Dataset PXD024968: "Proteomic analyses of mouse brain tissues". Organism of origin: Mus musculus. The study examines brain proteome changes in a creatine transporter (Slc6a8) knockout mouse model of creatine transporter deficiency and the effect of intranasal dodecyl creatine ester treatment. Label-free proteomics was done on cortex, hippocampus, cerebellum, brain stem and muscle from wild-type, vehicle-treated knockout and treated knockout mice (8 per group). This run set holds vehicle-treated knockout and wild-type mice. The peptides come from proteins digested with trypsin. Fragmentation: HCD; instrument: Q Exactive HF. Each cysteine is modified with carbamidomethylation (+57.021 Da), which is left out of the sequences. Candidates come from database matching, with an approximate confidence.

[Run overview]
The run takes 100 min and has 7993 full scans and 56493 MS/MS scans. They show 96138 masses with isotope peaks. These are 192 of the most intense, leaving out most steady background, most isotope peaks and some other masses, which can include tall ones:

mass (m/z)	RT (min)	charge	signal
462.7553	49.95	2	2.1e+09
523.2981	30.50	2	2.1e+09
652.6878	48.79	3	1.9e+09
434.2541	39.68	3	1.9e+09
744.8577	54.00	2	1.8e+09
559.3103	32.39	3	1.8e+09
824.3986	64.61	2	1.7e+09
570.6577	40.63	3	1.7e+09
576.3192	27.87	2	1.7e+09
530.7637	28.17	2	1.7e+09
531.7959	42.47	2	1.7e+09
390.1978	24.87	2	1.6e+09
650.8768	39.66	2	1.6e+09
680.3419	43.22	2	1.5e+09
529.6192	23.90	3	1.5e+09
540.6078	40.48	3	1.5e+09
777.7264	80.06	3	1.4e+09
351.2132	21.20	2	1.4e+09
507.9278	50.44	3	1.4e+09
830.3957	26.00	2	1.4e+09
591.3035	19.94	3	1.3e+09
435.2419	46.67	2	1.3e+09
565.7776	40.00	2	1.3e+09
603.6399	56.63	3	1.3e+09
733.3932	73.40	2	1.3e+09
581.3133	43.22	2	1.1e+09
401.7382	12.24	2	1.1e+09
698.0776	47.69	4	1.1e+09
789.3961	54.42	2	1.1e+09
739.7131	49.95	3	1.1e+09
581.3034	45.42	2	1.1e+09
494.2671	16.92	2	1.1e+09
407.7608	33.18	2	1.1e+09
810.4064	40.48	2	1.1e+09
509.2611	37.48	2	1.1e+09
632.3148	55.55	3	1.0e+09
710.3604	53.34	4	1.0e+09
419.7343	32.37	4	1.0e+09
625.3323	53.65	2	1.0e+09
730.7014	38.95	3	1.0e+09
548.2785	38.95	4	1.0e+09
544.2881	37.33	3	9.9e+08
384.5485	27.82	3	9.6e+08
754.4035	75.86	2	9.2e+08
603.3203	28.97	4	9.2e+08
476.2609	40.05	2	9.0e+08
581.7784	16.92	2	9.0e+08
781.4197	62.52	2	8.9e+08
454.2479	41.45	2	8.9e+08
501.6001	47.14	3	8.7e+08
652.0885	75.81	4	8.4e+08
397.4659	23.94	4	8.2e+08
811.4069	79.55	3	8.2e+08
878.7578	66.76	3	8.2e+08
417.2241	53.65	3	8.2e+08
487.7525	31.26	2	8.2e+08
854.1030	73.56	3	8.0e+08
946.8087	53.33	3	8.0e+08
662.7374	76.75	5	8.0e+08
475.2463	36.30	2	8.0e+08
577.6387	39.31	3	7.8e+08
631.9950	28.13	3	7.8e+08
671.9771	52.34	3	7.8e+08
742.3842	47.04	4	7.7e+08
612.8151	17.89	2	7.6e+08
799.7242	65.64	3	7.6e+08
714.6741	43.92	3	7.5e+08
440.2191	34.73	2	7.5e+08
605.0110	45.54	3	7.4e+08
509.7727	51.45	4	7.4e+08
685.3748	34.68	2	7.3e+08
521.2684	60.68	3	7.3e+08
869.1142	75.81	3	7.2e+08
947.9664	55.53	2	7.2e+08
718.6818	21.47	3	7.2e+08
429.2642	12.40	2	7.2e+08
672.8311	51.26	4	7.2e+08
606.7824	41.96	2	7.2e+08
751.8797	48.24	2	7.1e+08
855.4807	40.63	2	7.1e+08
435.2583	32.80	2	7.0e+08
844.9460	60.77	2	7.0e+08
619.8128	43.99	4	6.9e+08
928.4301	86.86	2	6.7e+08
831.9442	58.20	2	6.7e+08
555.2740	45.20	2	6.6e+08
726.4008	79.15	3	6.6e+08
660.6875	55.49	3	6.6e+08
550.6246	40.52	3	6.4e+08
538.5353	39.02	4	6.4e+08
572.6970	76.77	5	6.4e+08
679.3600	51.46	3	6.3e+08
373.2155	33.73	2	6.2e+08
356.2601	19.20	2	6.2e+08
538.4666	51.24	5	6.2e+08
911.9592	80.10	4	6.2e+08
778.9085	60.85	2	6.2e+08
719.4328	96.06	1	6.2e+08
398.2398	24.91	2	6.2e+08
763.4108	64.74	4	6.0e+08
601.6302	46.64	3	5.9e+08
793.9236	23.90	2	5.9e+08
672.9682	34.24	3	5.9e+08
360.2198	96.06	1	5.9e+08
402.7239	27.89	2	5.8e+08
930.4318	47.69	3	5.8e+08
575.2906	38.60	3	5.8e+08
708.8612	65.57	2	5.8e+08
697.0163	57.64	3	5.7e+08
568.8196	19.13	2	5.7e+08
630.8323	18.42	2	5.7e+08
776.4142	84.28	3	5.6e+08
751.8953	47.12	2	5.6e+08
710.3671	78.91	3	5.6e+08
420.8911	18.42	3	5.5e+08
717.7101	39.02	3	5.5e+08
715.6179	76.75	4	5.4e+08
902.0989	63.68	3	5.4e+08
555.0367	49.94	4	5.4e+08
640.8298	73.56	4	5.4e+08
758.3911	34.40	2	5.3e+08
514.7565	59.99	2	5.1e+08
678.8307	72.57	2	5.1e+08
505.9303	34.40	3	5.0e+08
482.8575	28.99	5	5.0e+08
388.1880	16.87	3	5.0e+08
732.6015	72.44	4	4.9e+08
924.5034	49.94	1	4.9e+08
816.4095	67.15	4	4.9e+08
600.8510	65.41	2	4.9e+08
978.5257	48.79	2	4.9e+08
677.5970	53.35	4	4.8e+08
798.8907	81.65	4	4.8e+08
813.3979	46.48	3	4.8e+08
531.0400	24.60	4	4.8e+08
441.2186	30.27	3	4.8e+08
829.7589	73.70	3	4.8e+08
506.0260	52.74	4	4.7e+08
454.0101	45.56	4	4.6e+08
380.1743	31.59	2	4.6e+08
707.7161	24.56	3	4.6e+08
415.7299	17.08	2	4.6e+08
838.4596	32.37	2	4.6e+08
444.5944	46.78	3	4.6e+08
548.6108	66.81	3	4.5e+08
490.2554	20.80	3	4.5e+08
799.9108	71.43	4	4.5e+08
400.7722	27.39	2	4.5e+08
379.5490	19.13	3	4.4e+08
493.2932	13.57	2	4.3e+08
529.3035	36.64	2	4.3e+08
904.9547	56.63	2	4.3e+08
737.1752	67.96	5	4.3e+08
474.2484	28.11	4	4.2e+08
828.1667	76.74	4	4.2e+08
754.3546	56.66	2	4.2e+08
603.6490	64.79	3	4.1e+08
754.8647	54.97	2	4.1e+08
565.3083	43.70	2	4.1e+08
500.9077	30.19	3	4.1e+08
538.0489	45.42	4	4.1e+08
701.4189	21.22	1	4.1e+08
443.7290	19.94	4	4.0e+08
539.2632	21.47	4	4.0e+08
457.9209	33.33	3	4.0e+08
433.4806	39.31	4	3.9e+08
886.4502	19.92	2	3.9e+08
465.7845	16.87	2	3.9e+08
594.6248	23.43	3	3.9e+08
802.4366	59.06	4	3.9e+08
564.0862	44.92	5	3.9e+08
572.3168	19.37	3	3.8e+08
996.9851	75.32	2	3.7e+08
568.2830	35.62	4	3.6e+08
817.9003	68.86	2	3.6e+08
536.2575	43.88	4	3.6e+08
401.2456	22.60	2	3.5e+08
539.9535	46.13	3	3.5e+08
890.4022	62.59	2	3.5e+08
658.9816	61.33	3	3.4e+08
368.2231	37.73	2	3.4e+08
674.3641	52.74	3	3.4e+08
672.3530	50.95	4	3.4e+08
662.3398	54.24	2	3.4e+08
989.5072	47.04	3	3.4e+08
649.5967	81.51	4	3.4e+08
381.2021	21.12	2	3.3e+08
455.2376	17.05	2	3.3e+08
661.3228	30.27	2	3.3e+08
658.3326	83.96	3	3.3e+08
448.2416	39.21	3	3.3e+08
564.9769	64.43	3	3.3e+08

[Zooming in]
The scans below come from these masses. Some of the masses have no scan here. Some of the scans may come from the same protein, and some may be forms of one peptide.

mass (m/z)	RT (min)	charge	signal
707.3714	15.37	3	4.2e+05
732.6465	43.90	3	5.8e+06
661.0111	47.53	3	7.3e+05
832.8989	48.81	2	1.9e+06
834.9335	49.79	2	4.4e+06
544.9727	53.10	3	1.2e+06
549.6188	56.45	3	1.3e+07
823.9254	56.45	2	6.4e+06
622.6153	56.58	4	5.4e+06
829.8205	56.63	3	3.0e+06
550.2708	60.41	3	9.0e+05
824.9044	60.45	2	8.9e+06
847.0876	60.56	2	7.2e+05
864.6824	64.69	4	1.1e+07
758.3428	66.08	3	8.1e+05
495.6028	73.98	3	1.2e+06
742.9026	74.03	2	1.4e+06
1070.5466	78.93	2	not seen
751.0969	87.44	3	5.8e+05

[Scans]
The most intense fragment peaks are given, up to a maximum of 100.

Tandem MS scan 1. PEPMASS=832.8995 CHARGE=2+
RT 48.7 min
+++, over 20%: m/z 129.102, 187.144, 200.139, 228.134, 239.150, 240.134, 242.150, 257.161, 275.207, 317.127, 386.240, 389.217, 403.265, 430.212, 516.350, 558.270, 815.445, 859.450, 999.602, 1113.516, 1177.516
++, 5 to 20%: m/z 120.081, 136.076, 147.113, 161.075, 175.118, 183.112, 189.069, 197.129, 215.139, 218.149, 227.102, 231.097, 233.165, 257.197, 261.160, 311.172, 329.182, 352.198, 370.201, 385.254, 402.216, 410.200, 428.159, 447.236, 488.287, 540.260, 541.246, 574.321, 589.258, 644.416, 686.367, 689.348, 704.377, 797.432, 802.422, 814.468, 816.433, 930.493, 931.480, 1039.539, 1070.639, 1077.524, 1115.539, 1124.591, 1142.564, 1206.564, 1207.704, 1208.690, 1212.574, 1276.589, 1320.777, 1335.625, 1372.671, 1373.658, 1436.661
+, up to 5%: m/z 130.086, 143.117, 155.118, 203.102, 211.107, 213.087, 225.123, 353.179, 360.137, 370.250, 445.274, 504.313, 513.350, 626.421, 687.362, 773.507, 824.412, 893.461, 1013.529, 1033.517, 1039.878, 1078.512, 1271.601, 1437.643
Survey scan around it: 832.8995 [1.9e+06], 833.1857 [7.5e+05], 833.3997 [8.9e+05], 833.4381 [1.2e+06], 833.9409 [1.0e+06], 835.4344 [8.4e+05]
Peak annotations: [(129.102, "y1-H2O+"), (130.086, "y1-NH3+"), (147.113, "y1+"), (200.139, "a2+"), (211.107, "b2-NH3+"), (218.149, "y2+"), (228.134, "b2+"), (311.172, "b3-H2O+"), (329.182, "b3+"), (445.274, "y4+"), (574.321, "y5+"), (689.348, "y6+"), (802.422, "y7+"), (859.450, "y8+"), (930.493, "y9+"), (1013.529, "y10-CH4SO+"), (1077.524, "y10+"), (1142.564, "y11-CH4SO+"), (1206.564, "y11+"), (1335.625, "y12+"), (1436.661, "y13+")]
ID: NLTEEM(+15.99)AGLDENIAK picked at isotope +1
How sure: fairly high
Other possibilities: -

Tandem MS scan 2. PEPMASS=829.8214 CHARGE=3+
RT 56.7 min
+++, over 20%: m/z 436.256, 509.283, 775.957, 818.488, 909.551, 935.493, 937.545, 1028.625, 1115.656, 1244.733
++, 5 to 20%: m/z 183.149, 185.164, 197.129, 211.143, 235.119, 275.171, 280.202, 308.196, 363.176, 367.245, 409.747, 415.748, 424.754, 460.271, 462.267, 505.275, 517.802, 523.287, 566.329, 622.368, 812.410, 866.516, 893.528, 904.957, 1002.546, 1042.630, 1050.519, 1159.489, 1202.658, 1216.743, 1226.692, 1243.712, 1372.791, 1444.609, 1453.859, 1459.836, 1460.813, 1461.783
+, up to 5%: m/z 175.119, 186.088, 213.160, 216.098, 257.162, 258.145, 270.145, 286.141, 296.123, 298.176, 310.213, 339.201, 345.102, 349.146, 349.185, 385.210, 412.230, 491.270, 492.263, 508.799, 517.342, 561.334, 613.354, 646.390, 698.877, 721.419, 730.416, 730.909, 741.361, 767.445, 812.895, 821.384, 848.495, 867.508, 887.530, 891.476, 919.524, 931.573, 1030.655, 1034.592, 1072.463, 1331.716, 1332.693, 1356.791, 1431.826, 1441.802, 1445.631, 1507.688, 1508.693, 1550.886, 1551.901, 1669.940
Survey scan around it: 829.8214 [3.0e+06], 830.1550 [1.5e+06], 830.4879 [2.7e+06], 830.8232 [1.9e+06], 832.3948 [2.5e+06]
Peak annotations: [(175.119, "b3-H2O++"), (183.149, "int PI-CO"), (185.164, "int VI-CO"), (197.129, "int PV"), (211.143, "int PI"), (213.160, "int VI"), (216.098, "int QS"), (235.119, "int PH"), (257.162, "y2-H2O+"), (258.145, "y2-NH3+"), (270.145, "int TAP"), (275.171, "y2+"), (298.176, "int PIS"), (308.196, "int PIP"), (310.213, "int LPV"), (339.201, "int PIQ"), (363.176, "int PHQ"), (367.245, "b3+"), (409.747, "y7++"), (412.230, "y3+"), (424.754, "b8-H2O++"), (436.256, "int PPIQ"), (460.271, "b9-H2O++"), (491.270, "y4-H2O+"), (508.799, "b10-H2O++"), (509.283, "y4+"), (517.802, "b10++"), (523.287, "int PPIQS"), (566.329, "b11++"), (613.354, "y11-H2O++"), (622.368, "y5+"), (721.419, "b14-H2O++"), (730.416, "b14++"), (767.445, "y14-NH3++"), (775.957, "y14++"), (818.488, "y7+"), (848.495, "b8-H2O+"), (866.516, "b8+"), (909.551, "a9+"), (919.524, "b9-H2O+"), (931.573, "y8+"), (937.545, "b9+"), (1028.625, "y9+"), (1034.592, "b10+"), (1115.656, "y10+"), (1216.743, "a12+"), (1226.692, "y11-NH3+"), (1243.712, "y11+"), (1244.733, "b12+"), (1356.791, "y12+"), (1372.791, "b13+"), (1431.826, "a14+"), (1441.802, "b14-H2O+"), (1453.859, "y13+"), (1459.836, "b14+"), (1550.886, "y14+"), (1551.901, "y14+ isotope")]
ID: RPIPISTTAPPIQSPLPVIPHQK
How sure: high
Other possibilities: -

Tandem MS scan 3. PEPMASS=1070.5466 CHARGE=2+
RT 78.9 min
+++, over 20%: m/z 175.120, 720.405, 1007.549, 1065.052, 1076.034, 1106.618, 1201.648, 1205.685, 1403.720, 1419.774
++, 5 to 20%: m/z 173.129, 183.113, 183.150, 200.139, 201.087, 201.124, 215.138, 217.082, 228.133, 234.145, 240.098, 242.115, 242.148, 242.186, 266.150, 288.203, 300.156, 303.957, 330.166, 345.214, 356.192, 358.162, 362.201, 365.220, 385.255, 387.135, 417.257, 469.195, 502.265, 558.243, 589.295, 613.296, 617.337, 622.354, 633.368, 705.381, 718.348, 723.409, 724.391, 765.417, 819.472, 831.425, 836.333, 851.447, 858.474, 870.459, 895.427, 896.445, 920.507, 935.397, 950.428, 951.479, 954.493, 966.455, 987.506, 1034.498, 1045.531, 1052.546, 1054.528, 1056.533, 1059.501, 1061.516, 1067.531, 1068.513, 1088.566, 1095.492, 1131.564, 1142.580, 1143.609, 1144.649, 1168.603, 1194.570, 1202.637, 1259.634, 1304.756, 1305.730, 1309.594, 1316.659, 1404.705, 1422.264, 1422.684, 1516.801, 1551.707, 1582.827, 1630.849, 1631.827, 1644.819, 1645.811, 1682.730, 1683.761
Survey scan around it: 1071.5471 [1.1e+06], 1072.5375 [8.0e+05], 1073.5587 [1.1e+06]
Peak annotations: [(175.120, "y1+"), (201.087, "b2+"), (288.203, "y2+"), (300.156, "b3+"), (358.162, "int EVE"), (558.243, "b5+"), (633.368, "y5+"), (720.405, "y6+"), (819.472, "y7+"), (836.333, "b7+"), (920.507, "y8+"), (935.397, "b8+"), (1007.549, "y9+"), (1106.618, "y10+"), (1205.685, "y11+"), (1304.756, "y12+"), (1419.774, "y13+"), (1582.827, "y14+")]
ID: AEVEEYDVVVSTVSPTFIR
How sure: high
Other possibilities: -

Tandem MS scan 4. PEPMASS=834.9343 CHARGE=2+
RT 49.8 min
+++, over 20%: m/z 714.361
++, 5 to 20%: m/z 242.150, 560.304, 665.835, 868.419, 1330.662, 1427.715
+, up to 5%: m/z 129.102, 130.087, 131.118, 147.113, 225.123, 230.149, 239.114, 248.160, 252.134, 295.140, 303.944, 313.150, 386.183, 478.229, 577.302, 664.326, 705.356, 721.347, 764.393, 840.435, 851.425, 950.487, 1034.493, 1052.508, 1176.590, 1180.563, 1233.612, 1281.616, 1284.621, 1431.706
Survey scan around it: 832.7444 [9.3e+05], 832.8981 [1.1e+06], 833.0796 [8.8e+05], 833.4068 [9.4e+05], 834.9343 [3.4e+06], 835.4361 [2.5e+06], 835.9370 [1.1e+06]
Peak annotations: [(129.102, "y1-H2O+"), (130.087, "y1-NH3+"), (147.113, "y1+"), (225.123, "b2-NH3+"), (230.149, "y2-H2O+"), (242.150, "b2+"), (248.160, "y2+"), (252.134, "int PPG"), (295.140, "int PSQ-H2O"), (313.150, "int PSQ"), (478.229, "int PPGPE"), (560.304, "y5+"), (577.302, "int PPGPEV"), (665.835, "y13++"), (705.356, "y14-H2O++"), (714.361, "y14++"), (764.393, "y7+"), (851.425, "y8+"), (950.487, "y9+"), (1176.590, "y11+"), (1233.612, "y12+"), (1330.662, "y13+"), (1427.715, "y14+")]
ID: LQPPGPEVSGFPSQTK
How sure: high
Other possibilities: -

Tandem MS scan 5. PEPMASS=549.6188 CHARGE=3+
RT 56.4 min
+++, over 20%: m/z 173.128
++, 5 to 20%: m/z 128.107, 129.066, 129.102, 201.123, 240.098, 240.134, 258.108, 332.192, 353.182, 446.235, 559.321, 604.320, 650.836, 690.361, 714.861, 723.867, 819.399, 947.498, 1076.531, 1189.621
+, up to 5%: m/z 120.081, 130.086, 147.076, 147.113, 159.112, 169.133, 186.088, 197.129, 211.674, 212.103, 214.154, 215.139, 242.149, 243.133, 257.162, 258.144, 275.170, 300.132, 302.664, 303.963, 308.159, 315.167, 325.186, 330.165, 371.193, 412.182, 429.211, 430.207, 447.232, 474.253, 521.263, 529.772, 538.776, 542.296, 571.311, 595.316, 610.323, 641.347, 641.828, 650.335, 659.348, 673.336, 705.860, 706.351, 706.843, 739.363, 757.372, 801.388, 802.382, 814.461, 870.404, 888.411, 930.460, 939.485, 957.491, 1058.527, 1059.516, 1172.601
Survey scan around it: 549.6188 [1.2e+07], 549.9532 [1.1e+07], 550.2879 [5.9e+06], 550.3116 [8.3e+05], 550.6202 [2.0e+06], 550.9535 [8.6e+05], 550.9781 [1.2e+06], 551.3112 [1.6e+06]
Peak annotations: [(129.102, "y1-H2O+"), (130.086, "y1-NH3+"), (147.113, "y1+"), (173.128, "a2+"), (186.088, "int GQ"), (201.123, "b2+"), (214.154, "int QL-CO"), (215.139, "int IE-CO"), (240.098, "int EQ-H2O"), (242.149, "int QL"), (243.133, "int IE"), (257.162, "y2-H2O+"), (258.108, "int EQ"), (258.144, "y2-NH3+"), (275.170, "y2+"), (300.132, "int NGQ"), (315.167, "y3-NH3+"), (330.165, "b3+"), (332.192, "y3+"), (353.182, "int IEQ-H2O"), (371.193, "int IEQ"), (429.211, "y4-NH3+"), (446.235, "y4+"), (474.253, "y8++"), (529.772, "y9-H2O++"), (538.776, "y9++"), (542.296, "y5-NH3+"), (559.321, "y5+"), (571.311, "b5+"), (595.316, "y10++"), (650.335, "y11-H2O++"), (650.836, "y11-NH3++"), (659.348, "y11++"), (673.336, "y6-NH3+"), (690.361, "y6+"), (714.861, "y12-H2O++"), (723.867, "y12++"), (801.388, "y7-H2O+"), (802.382, "y7-NH3+"), (819.399, "y7+"), (930.460, "y8-NH3+"), (939.485, "b8-H2O+"), (947.498, "y8+"), (957.491, "b8+"), (1058.527, "y9-H2O+"), (1059.516, "y9-NH3+"), (1076.531, "y9+"), (1172.601, "y10-NH3+"), (1189.621, "y10+")]
ID: SIEQLEKEMLNGQK
How sure: high
Other possibilities: -

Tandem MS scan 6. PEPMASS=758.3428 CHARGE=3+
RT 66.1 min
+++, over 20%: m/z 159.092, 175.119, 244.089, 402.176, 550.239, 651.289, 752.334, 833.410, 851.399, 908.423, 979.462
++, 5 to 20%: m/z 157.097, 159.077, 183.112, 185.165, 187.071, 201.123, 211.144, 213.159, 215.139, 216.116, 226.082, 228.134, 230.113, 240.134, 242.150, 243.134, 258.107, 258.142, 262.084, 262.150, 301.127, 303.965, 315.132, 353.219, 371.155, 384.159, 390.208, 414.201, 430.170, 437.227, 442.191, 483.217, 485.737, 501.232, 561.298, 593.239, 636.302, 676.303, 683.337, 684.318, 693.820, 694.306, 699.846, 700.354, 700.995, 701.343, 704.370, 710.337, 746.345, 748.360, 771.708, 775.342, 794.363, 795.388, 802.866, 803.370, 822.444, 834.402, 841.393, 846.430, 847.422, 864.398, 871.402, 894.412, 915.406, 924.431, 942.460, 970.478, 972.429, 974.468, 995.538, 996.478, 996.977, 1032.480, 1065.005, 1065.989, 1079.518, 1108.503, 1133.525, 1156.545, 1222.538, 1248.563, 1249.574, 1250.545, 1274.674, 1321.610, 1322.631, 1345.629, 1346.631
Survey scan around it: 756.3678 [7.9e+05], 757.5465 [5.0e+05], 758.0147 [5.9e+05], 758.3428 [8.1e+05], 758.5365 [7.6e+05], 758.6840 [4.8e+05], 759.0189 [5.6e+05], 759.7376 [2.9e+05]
Peak annotations: [(157.097, "int GV"), (159.077, "a2+"), (159.092, "immonium W"), (175.119, "y1+"), (183.112, "int TV-H2O"), (187.071, "b2+"), (201.123, "int TV"), (226.082, "b3-H2O+"), (228.134, "int AGV"), (240.134, "int VSA-H2O"), (244.089, "b3+"), (258.107, "int EAG"), (258.142, "int VSA"), (262.084, "int TC"), (315.132, "int NEA"), (390.208, "y3+"), (402.176, "a4+"), (430.170, "b4+"), (550.239, "y4+"), (593.239, "b5+"), (651.289, "y5+"), (752.334, "y6+"), (775.342, "b7-H2O+"), (851.399, "y7+"), (908.423, "y8+"), (979.462, "y9+"), (1032.480, "b10-H2O+"), (1108.503, "y10+"), (1222.538, "y11+"), (1321.610, "y12+")]
ID: DAGWYTVSAVNEAGVTTCNTR picked at isotope +1
How sure: low
Other possibilities: DAGWYTVSAVN(+0.98)EAGVTTCNTR [very low]
A deamidated peptide is hard to tell from a heavier isotope of the unmodified one.

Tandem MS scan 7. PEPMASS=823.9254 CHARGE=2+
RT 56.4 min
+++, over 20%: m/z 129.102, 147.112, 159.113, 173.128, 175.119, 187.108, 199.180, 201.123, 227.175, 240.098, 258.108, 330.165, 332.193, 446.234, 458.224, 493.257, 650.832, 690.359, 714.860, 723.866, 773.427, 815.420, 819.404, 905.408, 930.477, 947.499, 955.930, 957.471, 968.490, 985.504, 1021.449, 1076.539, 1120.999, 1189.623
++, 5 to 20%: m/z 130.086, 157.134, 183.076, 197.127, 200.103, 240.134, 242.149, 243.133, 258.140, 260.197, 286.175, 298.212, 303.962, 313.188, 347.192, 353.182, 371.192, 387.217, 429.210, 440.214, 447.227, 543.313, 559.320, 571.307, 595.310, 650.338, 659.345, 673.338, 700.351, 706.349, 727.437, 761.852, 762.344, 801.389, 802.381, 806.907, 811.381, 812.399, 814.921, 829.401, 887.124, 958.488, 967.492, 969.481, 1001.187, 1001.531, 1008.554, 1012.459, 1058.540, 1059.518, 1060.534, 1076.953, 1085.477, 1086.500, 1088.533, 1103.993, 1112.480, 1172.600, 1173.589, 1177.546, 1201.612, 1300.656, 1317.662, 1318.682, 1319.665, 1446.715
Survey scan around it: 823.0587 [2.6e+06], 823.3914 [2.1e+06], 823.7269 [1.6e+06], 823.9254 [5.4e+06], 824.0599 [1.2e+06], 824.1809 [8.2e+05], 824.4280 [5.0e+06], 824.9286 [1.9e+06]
Same neutral mass as scan 5, in a different charge state and at about the same time. The peaks in common include scan 5's y6+, y7+, y8+, y9+, y10+, y10++, y11++ and y12++.
Peak annotations: [(129.102, "y1-H2O+"), (130.086, "y1-NH3+"), (147.112, "y1+"), (173.128, "a2+"), (201.123, "b2+"), (240.098, "int EQ-H2O"), (242.149, "int QL"), (243.133, "int IE"), (258.108, "int EQ"), (330.165, "b3+"), (332.193, "y3+"), (353.182, "int IEQ-H2O"), (371.192, "int IEQ"), (429.210, "y4-NH3+"), (440.214, "b4-H2O+"), (446.234, "y4+"), (458.224, "b4+"), (543.313, "a5+"), (559.320, "y5+"), (571.307, "b5+"), (595.310, "y10++"), (650.338, "y11-H2O++"), (650.832, "y11-NH3++"), (659.345, "y11++"), (673.338, "y6-NH3+"), (690.359, "y6+"), (700.351, "b6+"), (714.860, "y12-H2O++"), (723.866, "y12++"), (801.389, "y7-H2O+"), (802.381, "y7-NH3+"), (814.921, "p-H2O++"), (819.404, "y7+"), (930.477, "y8-NH3+"), (947.499, "y8+"), (1059.518, "y9-NH3+"), (1060.534, "a9+"), (1076.539, "y9+"), (1088.533, "b9+"), (1172.600, "y10-NH3+"), (1189.623, "y10+"), (1201.612, "b10+"), (1300.656, "y11-NH3+"), (1446.715, "y12+")]
ID: SIEQLEKEMLNGQK
How sure: high
Other possibilities: -

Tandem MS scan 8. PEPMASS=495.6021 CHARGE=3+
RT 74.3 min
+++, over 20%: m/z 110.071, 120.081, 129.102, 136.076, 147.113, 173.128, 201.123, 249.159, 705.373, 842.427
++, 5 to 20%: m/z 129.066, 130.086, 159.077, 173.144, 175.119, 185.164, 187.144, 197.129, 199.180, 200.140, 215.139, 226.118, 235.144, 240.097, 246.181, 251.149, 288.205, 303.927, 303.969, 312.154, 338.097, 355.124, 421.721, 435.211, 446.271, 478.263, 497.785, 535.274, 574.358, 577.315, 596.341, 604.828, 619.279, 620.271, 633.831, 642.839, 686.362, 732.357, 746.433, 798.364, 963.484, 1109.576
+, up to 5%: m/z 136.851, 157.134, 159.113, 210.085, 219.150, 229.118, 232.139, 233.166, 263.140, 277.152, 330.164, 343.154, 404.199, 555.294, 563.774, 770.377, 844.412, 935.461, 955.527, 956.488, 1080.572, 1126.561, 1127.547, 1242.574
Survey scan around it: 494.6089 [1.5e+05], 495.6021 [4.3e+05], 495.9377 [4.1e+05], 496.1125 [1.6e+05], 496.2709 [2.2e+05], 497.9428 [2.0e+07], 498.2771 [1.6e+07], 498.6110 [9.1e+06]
Peak annotations: [(110.071, "immonium H"), (173.128, "a2+"), (175.119, "y1+"), (201.123, "b2+"), (232.139, "y2+"), (312.154, "b3-H2O+"), (330.164, "b3+"), (421.721, "y7++"), (446.271, "y4+"), (478.263, "y8++"), (577.315, "y5+"), (633.831, "y11-H2O++"), (642.839, "y11++"), (705.373, "y6+"), (842.427, "y7+"), (955.527, "y8+")]
ID: SLESLLHQMTLGR
How sure: high
Other possibilities: -

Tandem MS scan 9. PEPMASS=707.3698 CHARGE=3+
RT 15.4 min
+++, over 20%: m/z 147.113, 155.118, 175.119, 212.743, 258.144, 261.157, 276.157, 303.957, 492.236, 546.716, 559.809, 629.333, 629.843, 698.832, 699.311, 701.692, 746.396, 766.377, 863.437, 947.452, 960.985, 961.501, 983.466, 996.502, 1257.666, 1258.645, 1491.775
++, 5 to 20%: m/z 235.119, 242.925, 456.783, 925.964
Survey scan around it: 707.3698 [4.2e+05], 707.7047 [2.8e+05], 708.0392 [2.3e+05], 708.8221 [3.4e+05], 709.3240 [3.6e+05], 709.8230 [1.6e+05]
Peak annotations: [(147.113, "y1+"), (235.119, "int PH"), (258.144, "y2-H2O+"), (276.157, "y2+"), (701.692, "p-NH3+++"), (746.396, "y13++"), (766.377, "b14++"), (863.437, "b8+"), (960.985, "y17++"), (996.502, "y18++"), (1257.666, "y11+"), (1491.775, "y13+")]
ID: KAAETQPHPQEEGKTLVEK
How sure: fairly high
Other possibilities: -

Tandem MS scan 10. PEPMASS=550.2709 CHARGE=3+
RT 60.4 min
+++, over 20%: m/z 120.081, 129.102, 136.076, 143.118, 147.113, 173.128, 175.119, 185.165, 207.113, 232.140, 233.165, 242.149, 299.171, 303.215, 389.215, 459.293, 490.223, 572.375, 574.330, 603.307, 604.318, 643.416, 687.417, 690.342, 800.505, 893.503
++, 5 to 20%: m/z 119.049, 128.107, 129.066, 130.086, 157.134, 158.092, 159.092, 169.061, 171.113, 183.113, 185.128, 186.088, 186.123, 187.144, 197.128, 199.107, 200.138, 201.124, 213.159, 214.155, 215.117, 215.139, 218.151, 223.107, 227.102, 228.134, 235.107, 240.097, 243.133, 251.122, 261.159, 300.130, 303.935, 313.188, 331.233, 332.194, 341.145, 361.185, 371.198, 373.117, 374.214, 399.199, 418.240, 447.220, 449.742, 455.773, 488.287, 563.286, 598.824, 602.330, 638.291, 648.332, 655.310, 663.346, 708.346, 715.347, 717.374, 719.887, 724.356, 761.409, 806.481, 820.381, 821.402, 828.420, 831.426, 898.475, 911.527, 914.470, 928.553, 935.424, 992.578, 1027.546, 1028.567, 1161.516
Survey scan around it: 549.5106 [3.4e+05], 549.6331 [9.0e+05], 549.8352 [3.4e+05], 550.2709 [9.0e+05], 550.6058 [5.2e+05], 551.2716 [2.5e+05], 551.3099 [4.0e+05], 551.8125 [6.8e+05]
Peak annotations: [(120.081, "immonium F"), (158.092, "y1-NH3+"), (175.119, "y1+"), (215.117, "y2-NH3+"), (232.140, "y2+"), (233.165, "a2+"), (261.159, "b2+"), (341.145, "int PEN"), (361.185, "y3+"), (389.215, "b3+"), (488.287, "b4+"), (490.223, "y4+"), (603.307, "y5+"), (690.342, "y6+"), (828.420, "b7+"), (935.424, "y8+"), (1161.516, "y10+")]
ID: FIQVPENMSIEEGR
How sure: high
Other possibilities: -
Probable co-eluting peptide: GQNVQQVSYAIGALAK (3+), giving y1+ 147.113, b2+ 186.088, y2+ 218.151, b3+ 300.130, y3+ 331.233, b4+ 399.199, y5+ 459.293, y6+ 572.375, y7+ 643.416, b6+ 655.310, y9+ 893.503, y10+ 992.578

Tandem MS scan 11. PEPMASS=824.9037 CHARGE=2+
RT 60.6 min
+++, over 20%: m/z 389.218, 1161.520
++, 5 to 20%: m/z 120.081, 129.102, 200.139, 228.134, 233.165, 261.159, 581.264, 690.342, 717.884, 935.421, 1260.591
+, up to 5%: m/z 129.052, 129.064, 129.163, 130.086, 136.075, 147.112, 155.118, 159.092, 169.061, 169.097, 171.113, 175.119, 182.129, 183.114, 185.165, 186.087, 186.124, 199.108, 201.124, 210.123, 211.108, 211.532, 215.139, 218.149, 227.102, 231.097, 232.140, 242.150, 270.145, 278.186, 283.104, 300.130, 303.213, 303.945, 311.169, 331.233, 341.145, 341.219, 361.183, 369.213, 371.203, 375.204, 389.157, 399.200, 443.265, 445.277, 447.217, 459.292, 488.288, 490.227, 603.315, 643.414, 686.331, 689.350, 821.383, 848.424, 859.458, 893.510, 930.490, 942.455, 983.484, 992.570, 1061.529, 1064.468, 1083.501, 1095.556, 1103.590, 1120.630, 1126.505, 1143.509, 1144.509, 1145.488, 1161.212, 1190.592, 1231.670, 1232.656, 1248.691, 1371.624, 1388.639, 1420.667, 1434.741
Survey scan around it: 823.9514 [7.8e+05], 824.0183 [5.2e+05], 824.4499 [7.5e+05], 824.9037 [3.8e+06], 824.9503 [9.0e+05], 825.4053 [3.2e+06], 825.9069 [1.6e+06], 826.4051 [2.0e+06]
The same neutral mass as scan 10, in a different charge state and at about the same time. The peaks in common include scan 10's y1+, y2+, y3+, y4+, y5+, y6+, y8+ and y10+.
Peak annotations: [(120.081, "immonium F"), (175.119, "y1+"), (183.114, "int SI-H2O"), (199.108, "int PE-CO"), (200.139, "int QV-CO"), (201.124, "int SI"), (227.102, "int PE"), (228.134, "int QV"), (232.140, "y2+"), (233.165, "a2+"), (242.150, "int IQ"), (261.159, "b2+"), (341.145, "int PEN"), (341.219, "int IQV"), (361.183, "y3+"), (371.203, "b3-H2O+"), (389.218, "b3+"), (488.288, "b4+"), (490.227, "y4+"), (581.264, "y10++"), (603.315, "y5+"), (690.342, "y6+"), (821.383, "y7+"), (935.421, "y8+"), (1064.468, "y9+"), (1143.509, "y10-H2O+"), (1161.520, "y10+"), (1260.591, "y11+"), (1371.624, "y12-NH3+"), (1388.639, "y12+")]
ID: FIQVPENMSIEEGR
How sure: high
Other possibilities: -
Probable co-eluting peptide: GQNVQQVSYAIGALAK (2+), giving y1+ 147.112, b2+ 186.087, y2+ 218.149, b3+ 300.130, y3+ 331.233, b4+ 399.200, y5+ 459.292, y7+ 643.414, y9+ 893.510, y11+ 1120.630, y12+ 1248.691

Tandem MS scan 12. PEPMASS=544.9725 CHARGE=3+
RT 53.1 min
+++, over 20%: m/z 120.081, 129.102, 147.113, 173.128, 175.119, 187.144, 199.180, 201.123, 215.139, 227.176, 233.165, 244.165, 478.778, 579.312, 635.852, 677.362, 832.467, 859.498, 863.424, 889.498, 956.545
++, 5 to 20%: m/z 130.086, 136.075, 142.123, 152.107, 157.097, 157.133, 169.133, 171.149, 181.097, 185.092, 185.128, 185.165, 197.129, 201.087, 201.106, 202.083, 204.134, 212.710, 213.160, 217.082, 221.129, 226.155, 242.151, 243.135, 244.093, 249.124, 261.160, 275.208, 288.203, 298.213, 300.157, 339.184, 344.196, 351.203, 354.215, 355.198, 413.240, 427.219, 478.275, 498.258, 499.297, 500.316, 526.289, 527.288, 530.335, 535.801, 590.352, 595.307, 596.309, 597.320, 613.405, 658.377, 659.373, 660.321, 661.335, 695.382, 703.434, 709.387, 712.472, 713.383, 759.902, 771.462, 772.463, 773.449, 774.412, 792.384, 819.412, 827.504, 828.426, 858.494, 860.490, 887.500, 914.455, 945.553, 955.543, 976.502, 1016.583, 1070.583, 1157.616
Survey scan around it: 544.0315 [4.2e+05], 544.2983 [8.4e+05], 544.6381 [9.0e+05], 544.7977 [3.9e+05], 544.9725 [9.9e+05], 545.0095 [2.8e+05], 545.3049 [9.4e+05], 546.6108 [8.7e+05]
Peak annotations: [(120.081, "immonium F"), (129.102, "y1-H2O+"), (130.086, "y1-NH3+"), (147.113, "y1+"), (187.144, "a2+"), (197.129, "b2-H2O+"), (215.139, "b2+"), (226.155, "y2-H2O+"), (242.151, "y4-NH3++"), (244.165, "y2+"), (344.196, "b3-H2O+"), (354.215, "y3-H2O+"), (355.198, "y3-NH3+"), (478.778, "y8++"), (500.316, "y4+"), (527.288, "y9-NH3++"), (535.801, "y9++"), (579.312, "y10++"), (613.405, "y5+"), (635.852, "y11++"), (709.387, "y12++"), (712.472, "y6+"), (759.902, "y13++"), (827.504, "y7+"), (956.545, "y8+"), (1070.583, "y9+"), (1157.616, "y10+")]
ID: LTFLSNEDVLKQPK picked at isotope +1
How sure: high
Other possibilities: -

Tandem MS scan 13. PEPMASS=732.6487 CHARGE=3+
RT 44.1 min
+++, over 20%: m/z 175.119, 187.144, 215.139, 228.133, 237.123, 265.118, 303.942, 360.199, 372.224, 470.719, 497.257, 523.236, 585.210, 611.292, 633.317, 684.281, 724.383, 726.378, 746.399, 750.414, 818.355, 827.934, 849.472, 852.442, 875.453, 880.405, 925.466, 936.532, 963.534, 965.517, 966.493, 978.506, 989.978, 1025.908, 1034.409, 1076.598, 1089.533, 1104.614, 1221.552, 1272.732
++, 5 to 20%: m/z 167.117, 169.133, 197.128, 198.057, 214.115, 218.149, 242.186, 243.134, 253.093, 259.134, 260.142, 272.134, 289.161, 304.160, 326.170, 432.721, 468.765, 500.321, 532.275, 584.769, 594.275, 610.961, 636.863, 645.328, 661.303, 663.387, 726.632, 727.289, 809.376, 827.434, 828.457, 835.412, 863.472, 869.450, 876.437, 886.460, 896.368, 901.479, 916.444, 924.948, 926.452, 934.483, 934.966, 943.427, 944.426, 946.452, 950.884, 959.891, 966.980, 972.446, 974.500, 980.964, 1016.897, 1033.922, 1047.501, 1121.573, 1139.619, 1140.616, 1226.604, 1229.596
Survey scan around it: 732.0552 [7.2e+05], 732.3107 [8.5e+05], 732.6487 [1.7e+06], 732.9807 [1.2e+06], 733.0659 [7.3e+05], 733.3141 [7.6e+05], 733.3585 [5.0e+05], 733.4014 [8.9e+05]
Peak annotations: none made
ID: no reliable match

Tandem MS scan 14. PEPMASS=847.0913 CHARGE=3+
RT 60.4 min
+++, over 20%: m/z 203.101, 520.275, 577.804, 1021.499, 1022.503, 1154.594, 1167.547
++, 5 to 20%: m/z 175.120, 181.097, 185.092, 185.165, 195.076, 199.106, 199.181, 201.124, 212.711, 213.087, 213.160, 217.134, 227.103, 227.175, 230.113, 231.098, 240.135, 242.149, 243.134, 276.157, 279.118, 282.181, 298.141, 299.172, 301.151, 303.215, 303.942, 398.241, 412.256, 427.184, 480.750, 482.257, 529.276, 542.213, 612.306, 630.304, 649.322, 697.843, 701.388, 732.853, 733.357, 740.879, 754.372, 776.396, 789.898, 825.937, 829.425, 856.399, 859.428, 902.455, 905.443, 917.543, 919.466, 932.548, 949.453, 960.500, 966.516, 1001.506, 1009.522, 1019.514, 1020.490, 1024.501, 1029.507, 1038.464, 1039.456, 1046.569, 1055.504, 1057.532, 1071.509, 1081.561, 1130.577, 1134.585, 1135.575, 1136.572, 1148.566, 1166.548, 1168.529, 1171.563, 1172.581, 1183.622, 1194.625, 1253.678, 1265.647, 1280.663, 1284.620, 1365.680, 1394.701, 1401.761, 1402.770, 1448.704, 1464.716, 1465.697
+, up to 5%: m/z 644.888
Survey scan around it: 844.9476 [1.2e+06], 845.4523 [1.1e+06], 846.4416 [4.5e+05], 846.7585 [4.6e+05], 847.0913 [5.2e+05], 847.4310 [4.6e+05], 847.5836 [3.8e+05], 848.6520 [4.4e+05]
Peak annotations: [(175.120, "y1+"), (213.087, "b2-NH3+"), (230.113, "b2+"), (298.141, "int PEA"), (301.151, "b3+"), (303.215, "y2+"), (427.184, "int EPEA"), (480.750, "y8++"), (520.275, "y9-H2O++"), (529.276, "y9++"), (542.213, "int PEAED"), (577.804, "y10++"), (612.306, "b6-H2O+"), (630.304, "b6+"), (856.399, "b8+"), (960.500, "y8+"), (1038.464, "b10-H2O+"), (1039.456, "b10-NH3+"), (1057.532, "y9+"), (1136.572, "y10-H2O+"), (1154.594, "y10+"), (1253.678, "y11+"), (1284.620, "b12+"), (1365.680, "b13-H2O+")]
ID: TQASLEPEAEDLVPPPTSGWEKR picked at isotope +2
How sure: fairly high
Other possibilities: -

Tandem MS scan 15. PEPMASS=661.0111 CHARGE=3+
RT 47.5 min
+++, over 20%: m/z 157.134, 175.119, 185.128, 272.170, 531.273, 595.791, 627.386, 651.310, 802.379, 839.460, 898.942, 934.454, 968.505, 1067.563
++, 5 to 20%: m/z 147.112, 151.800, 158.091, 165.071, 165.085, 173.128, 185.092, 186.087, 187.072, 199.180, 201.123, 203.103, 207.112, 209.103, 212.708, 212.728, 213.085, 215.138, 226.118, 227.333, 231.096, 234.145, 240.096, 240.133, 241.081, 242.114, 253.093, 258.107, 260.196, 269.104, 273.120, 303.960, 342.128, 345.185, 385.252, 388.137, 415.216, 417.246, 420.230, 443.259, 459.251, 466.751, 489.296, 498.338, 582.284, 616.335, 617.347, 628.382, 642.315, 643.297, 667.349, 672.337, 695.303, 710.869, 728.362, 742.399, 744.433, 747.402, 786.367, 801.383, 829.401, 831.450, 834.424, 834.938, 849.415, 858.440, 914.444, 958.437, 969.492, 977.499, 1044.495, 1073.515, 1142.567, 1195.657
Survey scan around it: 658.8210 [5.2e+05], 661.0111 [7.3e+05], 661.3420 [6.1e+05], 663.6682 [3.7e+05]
Peak annotations: [(157.134, "a2+"), (158.091, "y1-NH3+"), (175.119, "y1+"), (185.128, "b2+"), (272.170, "y2+"), (342.128, "int EPD"), (385.252, "y3+"), (415.216, "b4+"), (420.230, "y7++"), (498.338, "y4+"), (627.386, "y5+"), (710.869, "y12-NH3++"), (742.399, "y6+"), (786.367, "b7+"), (834.424, "y14++"), (839.460, "y7+"), (898.942, "y15++"), (914.444, "b8+"), (934.454, "y16++"), (968.505, "y8+"), (1067.563, "y9+"), (1142.567, "b10+"), (1195.657, "y10+")]
ID: IAETEQNKVEPDELLPR
How sure: high
Other possibilities: -

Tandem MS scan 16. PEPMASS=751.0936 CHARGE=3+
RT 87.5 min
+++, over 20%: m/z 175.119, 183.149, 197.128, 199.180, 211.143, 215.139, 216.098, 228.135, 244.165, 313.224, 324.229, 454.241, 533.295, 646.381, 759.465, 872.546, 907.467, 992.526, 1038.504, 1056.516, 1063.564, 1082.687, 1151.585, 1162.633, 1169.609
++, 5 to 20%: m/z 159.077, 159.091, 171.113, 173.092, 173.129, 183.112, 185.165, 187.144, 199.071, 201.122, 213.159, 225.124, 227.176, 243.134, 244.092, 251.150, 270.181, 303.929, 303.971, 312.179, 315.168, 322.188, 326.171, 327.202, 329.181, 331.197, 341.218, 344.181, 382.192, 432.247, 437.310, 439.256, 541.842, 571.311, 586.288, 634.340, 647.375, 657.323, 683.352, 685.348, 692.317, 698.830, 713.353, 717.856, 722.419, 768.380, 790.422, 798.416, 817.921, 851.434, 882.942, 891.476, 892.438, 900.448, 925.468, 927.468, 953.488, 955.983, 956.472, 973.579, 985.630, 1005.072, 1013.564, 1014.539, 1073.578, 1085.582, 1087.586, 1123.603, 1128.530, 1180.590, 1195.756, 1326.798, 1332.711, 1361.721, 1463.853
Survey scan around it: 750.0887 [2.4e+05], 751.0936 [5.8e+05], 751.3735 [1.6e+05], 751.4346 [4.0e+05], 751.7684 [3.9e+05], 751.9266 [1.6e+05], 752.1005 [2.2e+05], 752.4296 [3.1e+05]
Peak annotations: [(183.149, "int IP-CO"), (199.180, "int LI-CO"), (211.143, "int IP"), (215.139, "a2+"), (225.124, "b2-H2O+"), (227.176, "int LI"), (243.134, "b2+"), (244.165, "y2+"), (251.150, "int LH"), (322.188, "int ALH"), (324.229, "int IPL"), (326.171, "b3-H2O+"), (331.197, "y3+"), (344.181, "b3+"), (382.192, "int LHM"), (432.247, "y4+"), (437.310, "int IPLI"), (439.256, "b4-H2O+"), (454.241, "b8-H2O++"), (533.295, "y5+"), (541.842, "y10++"), (586.288, "b5-H2O+"), (646.381, "y6+"), (657.323, "b6-H2O+"), (759.465, "y7+"), (872.546, "y8+"), (907.467, "b8-H2O+"), (925.468, "b8+"), (985.630, "y9+"), (992.526, "b9-CH4SO+"), (1005.072, "y18++"), (1038.504, "b9-H2O+"), (1056.516, "b9+"), (1082.687, "y10+"), (1151.585, "b10-H2O+"), (1169.609, "b10+"), (1195.756, "y11+"), (1326.798, "y12+"), (1361.721, "b12-H2O+"), (1463.853, "y13+")]
ID: ELTLM(+15.99)ALHMIPLILLTTSPK
How sure: fairly high
Other possibilities: -

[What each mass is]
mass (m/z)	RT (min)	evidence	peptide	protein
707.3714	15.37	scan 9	KAAETQPHPQEEGKTLVEK	Cmya5
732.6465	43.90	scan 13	unassigned	-
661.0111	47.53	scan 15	IAETEQNKVEPDELLPR	a variant or close relative of Cmya5
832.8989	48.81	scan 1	NLTEEM(+15.99)AGLDENIAK picked at isotope +1	Myh4 (or a close relative)
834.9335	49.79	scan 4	LQPPGPEVSGFPSQTK	Myot
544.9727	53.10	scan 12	LTFLSNEDVLKQPK picked at isotope +1	Cmya5
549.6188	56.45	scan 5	SIEQLEKEMLNGQK	Gpd1
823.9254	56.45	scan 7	SIEQLEKEMLNGQK	Gpd1
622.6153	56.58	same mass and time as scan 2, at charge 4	RPIPISTTAPPIQSPLPVIPHQK	Ldb3
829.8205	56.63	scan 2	RPIPISTTAPPIQSPLPVIPHQK	Ldb3
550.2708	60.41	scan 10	FIQVPENMSIEEGR	Myot
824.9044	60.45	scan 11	FIQVPENMSIEEGR	Myot
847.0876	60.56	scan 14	TQASLEPEAEDLVPPPTSGWEKR picked at isotope +2	Cmya5
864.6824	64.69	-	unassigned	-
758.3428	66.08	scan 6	DAGWYTVSAVNEAGVTTCNTR picked at isotope +1 (uncertain)	Myot, if the peptide is right
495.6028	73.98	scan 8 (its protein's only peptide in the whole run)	SLESLLHQMTLGR	Myoc (rests on one peptide)
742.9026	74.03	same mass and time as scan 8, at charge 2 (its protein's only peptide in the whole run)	SLESLLHQMTLGR	Myoc (rests on one peptide)
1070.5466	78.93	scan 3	AEVEEYDVVVSTVSPTFIR	Dhrs7c
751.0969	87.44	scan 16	ELTLM(+15.99)ALHMIPLILLTTSPK	Mtnd4

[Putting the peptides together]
- Scans 4, 10 and 11: 2 peptides of Myotilin (Myot, Q9JIF9). These scans cover residues 21-36 and 250-263 of its 496 residues. Scan 6 may belong here too.
- Scans 9, 12, 14 and 15: 4 peptides of Cardiomyopathy-associated protein 5 (Cmya5, Q70KF4) or of its close relatives.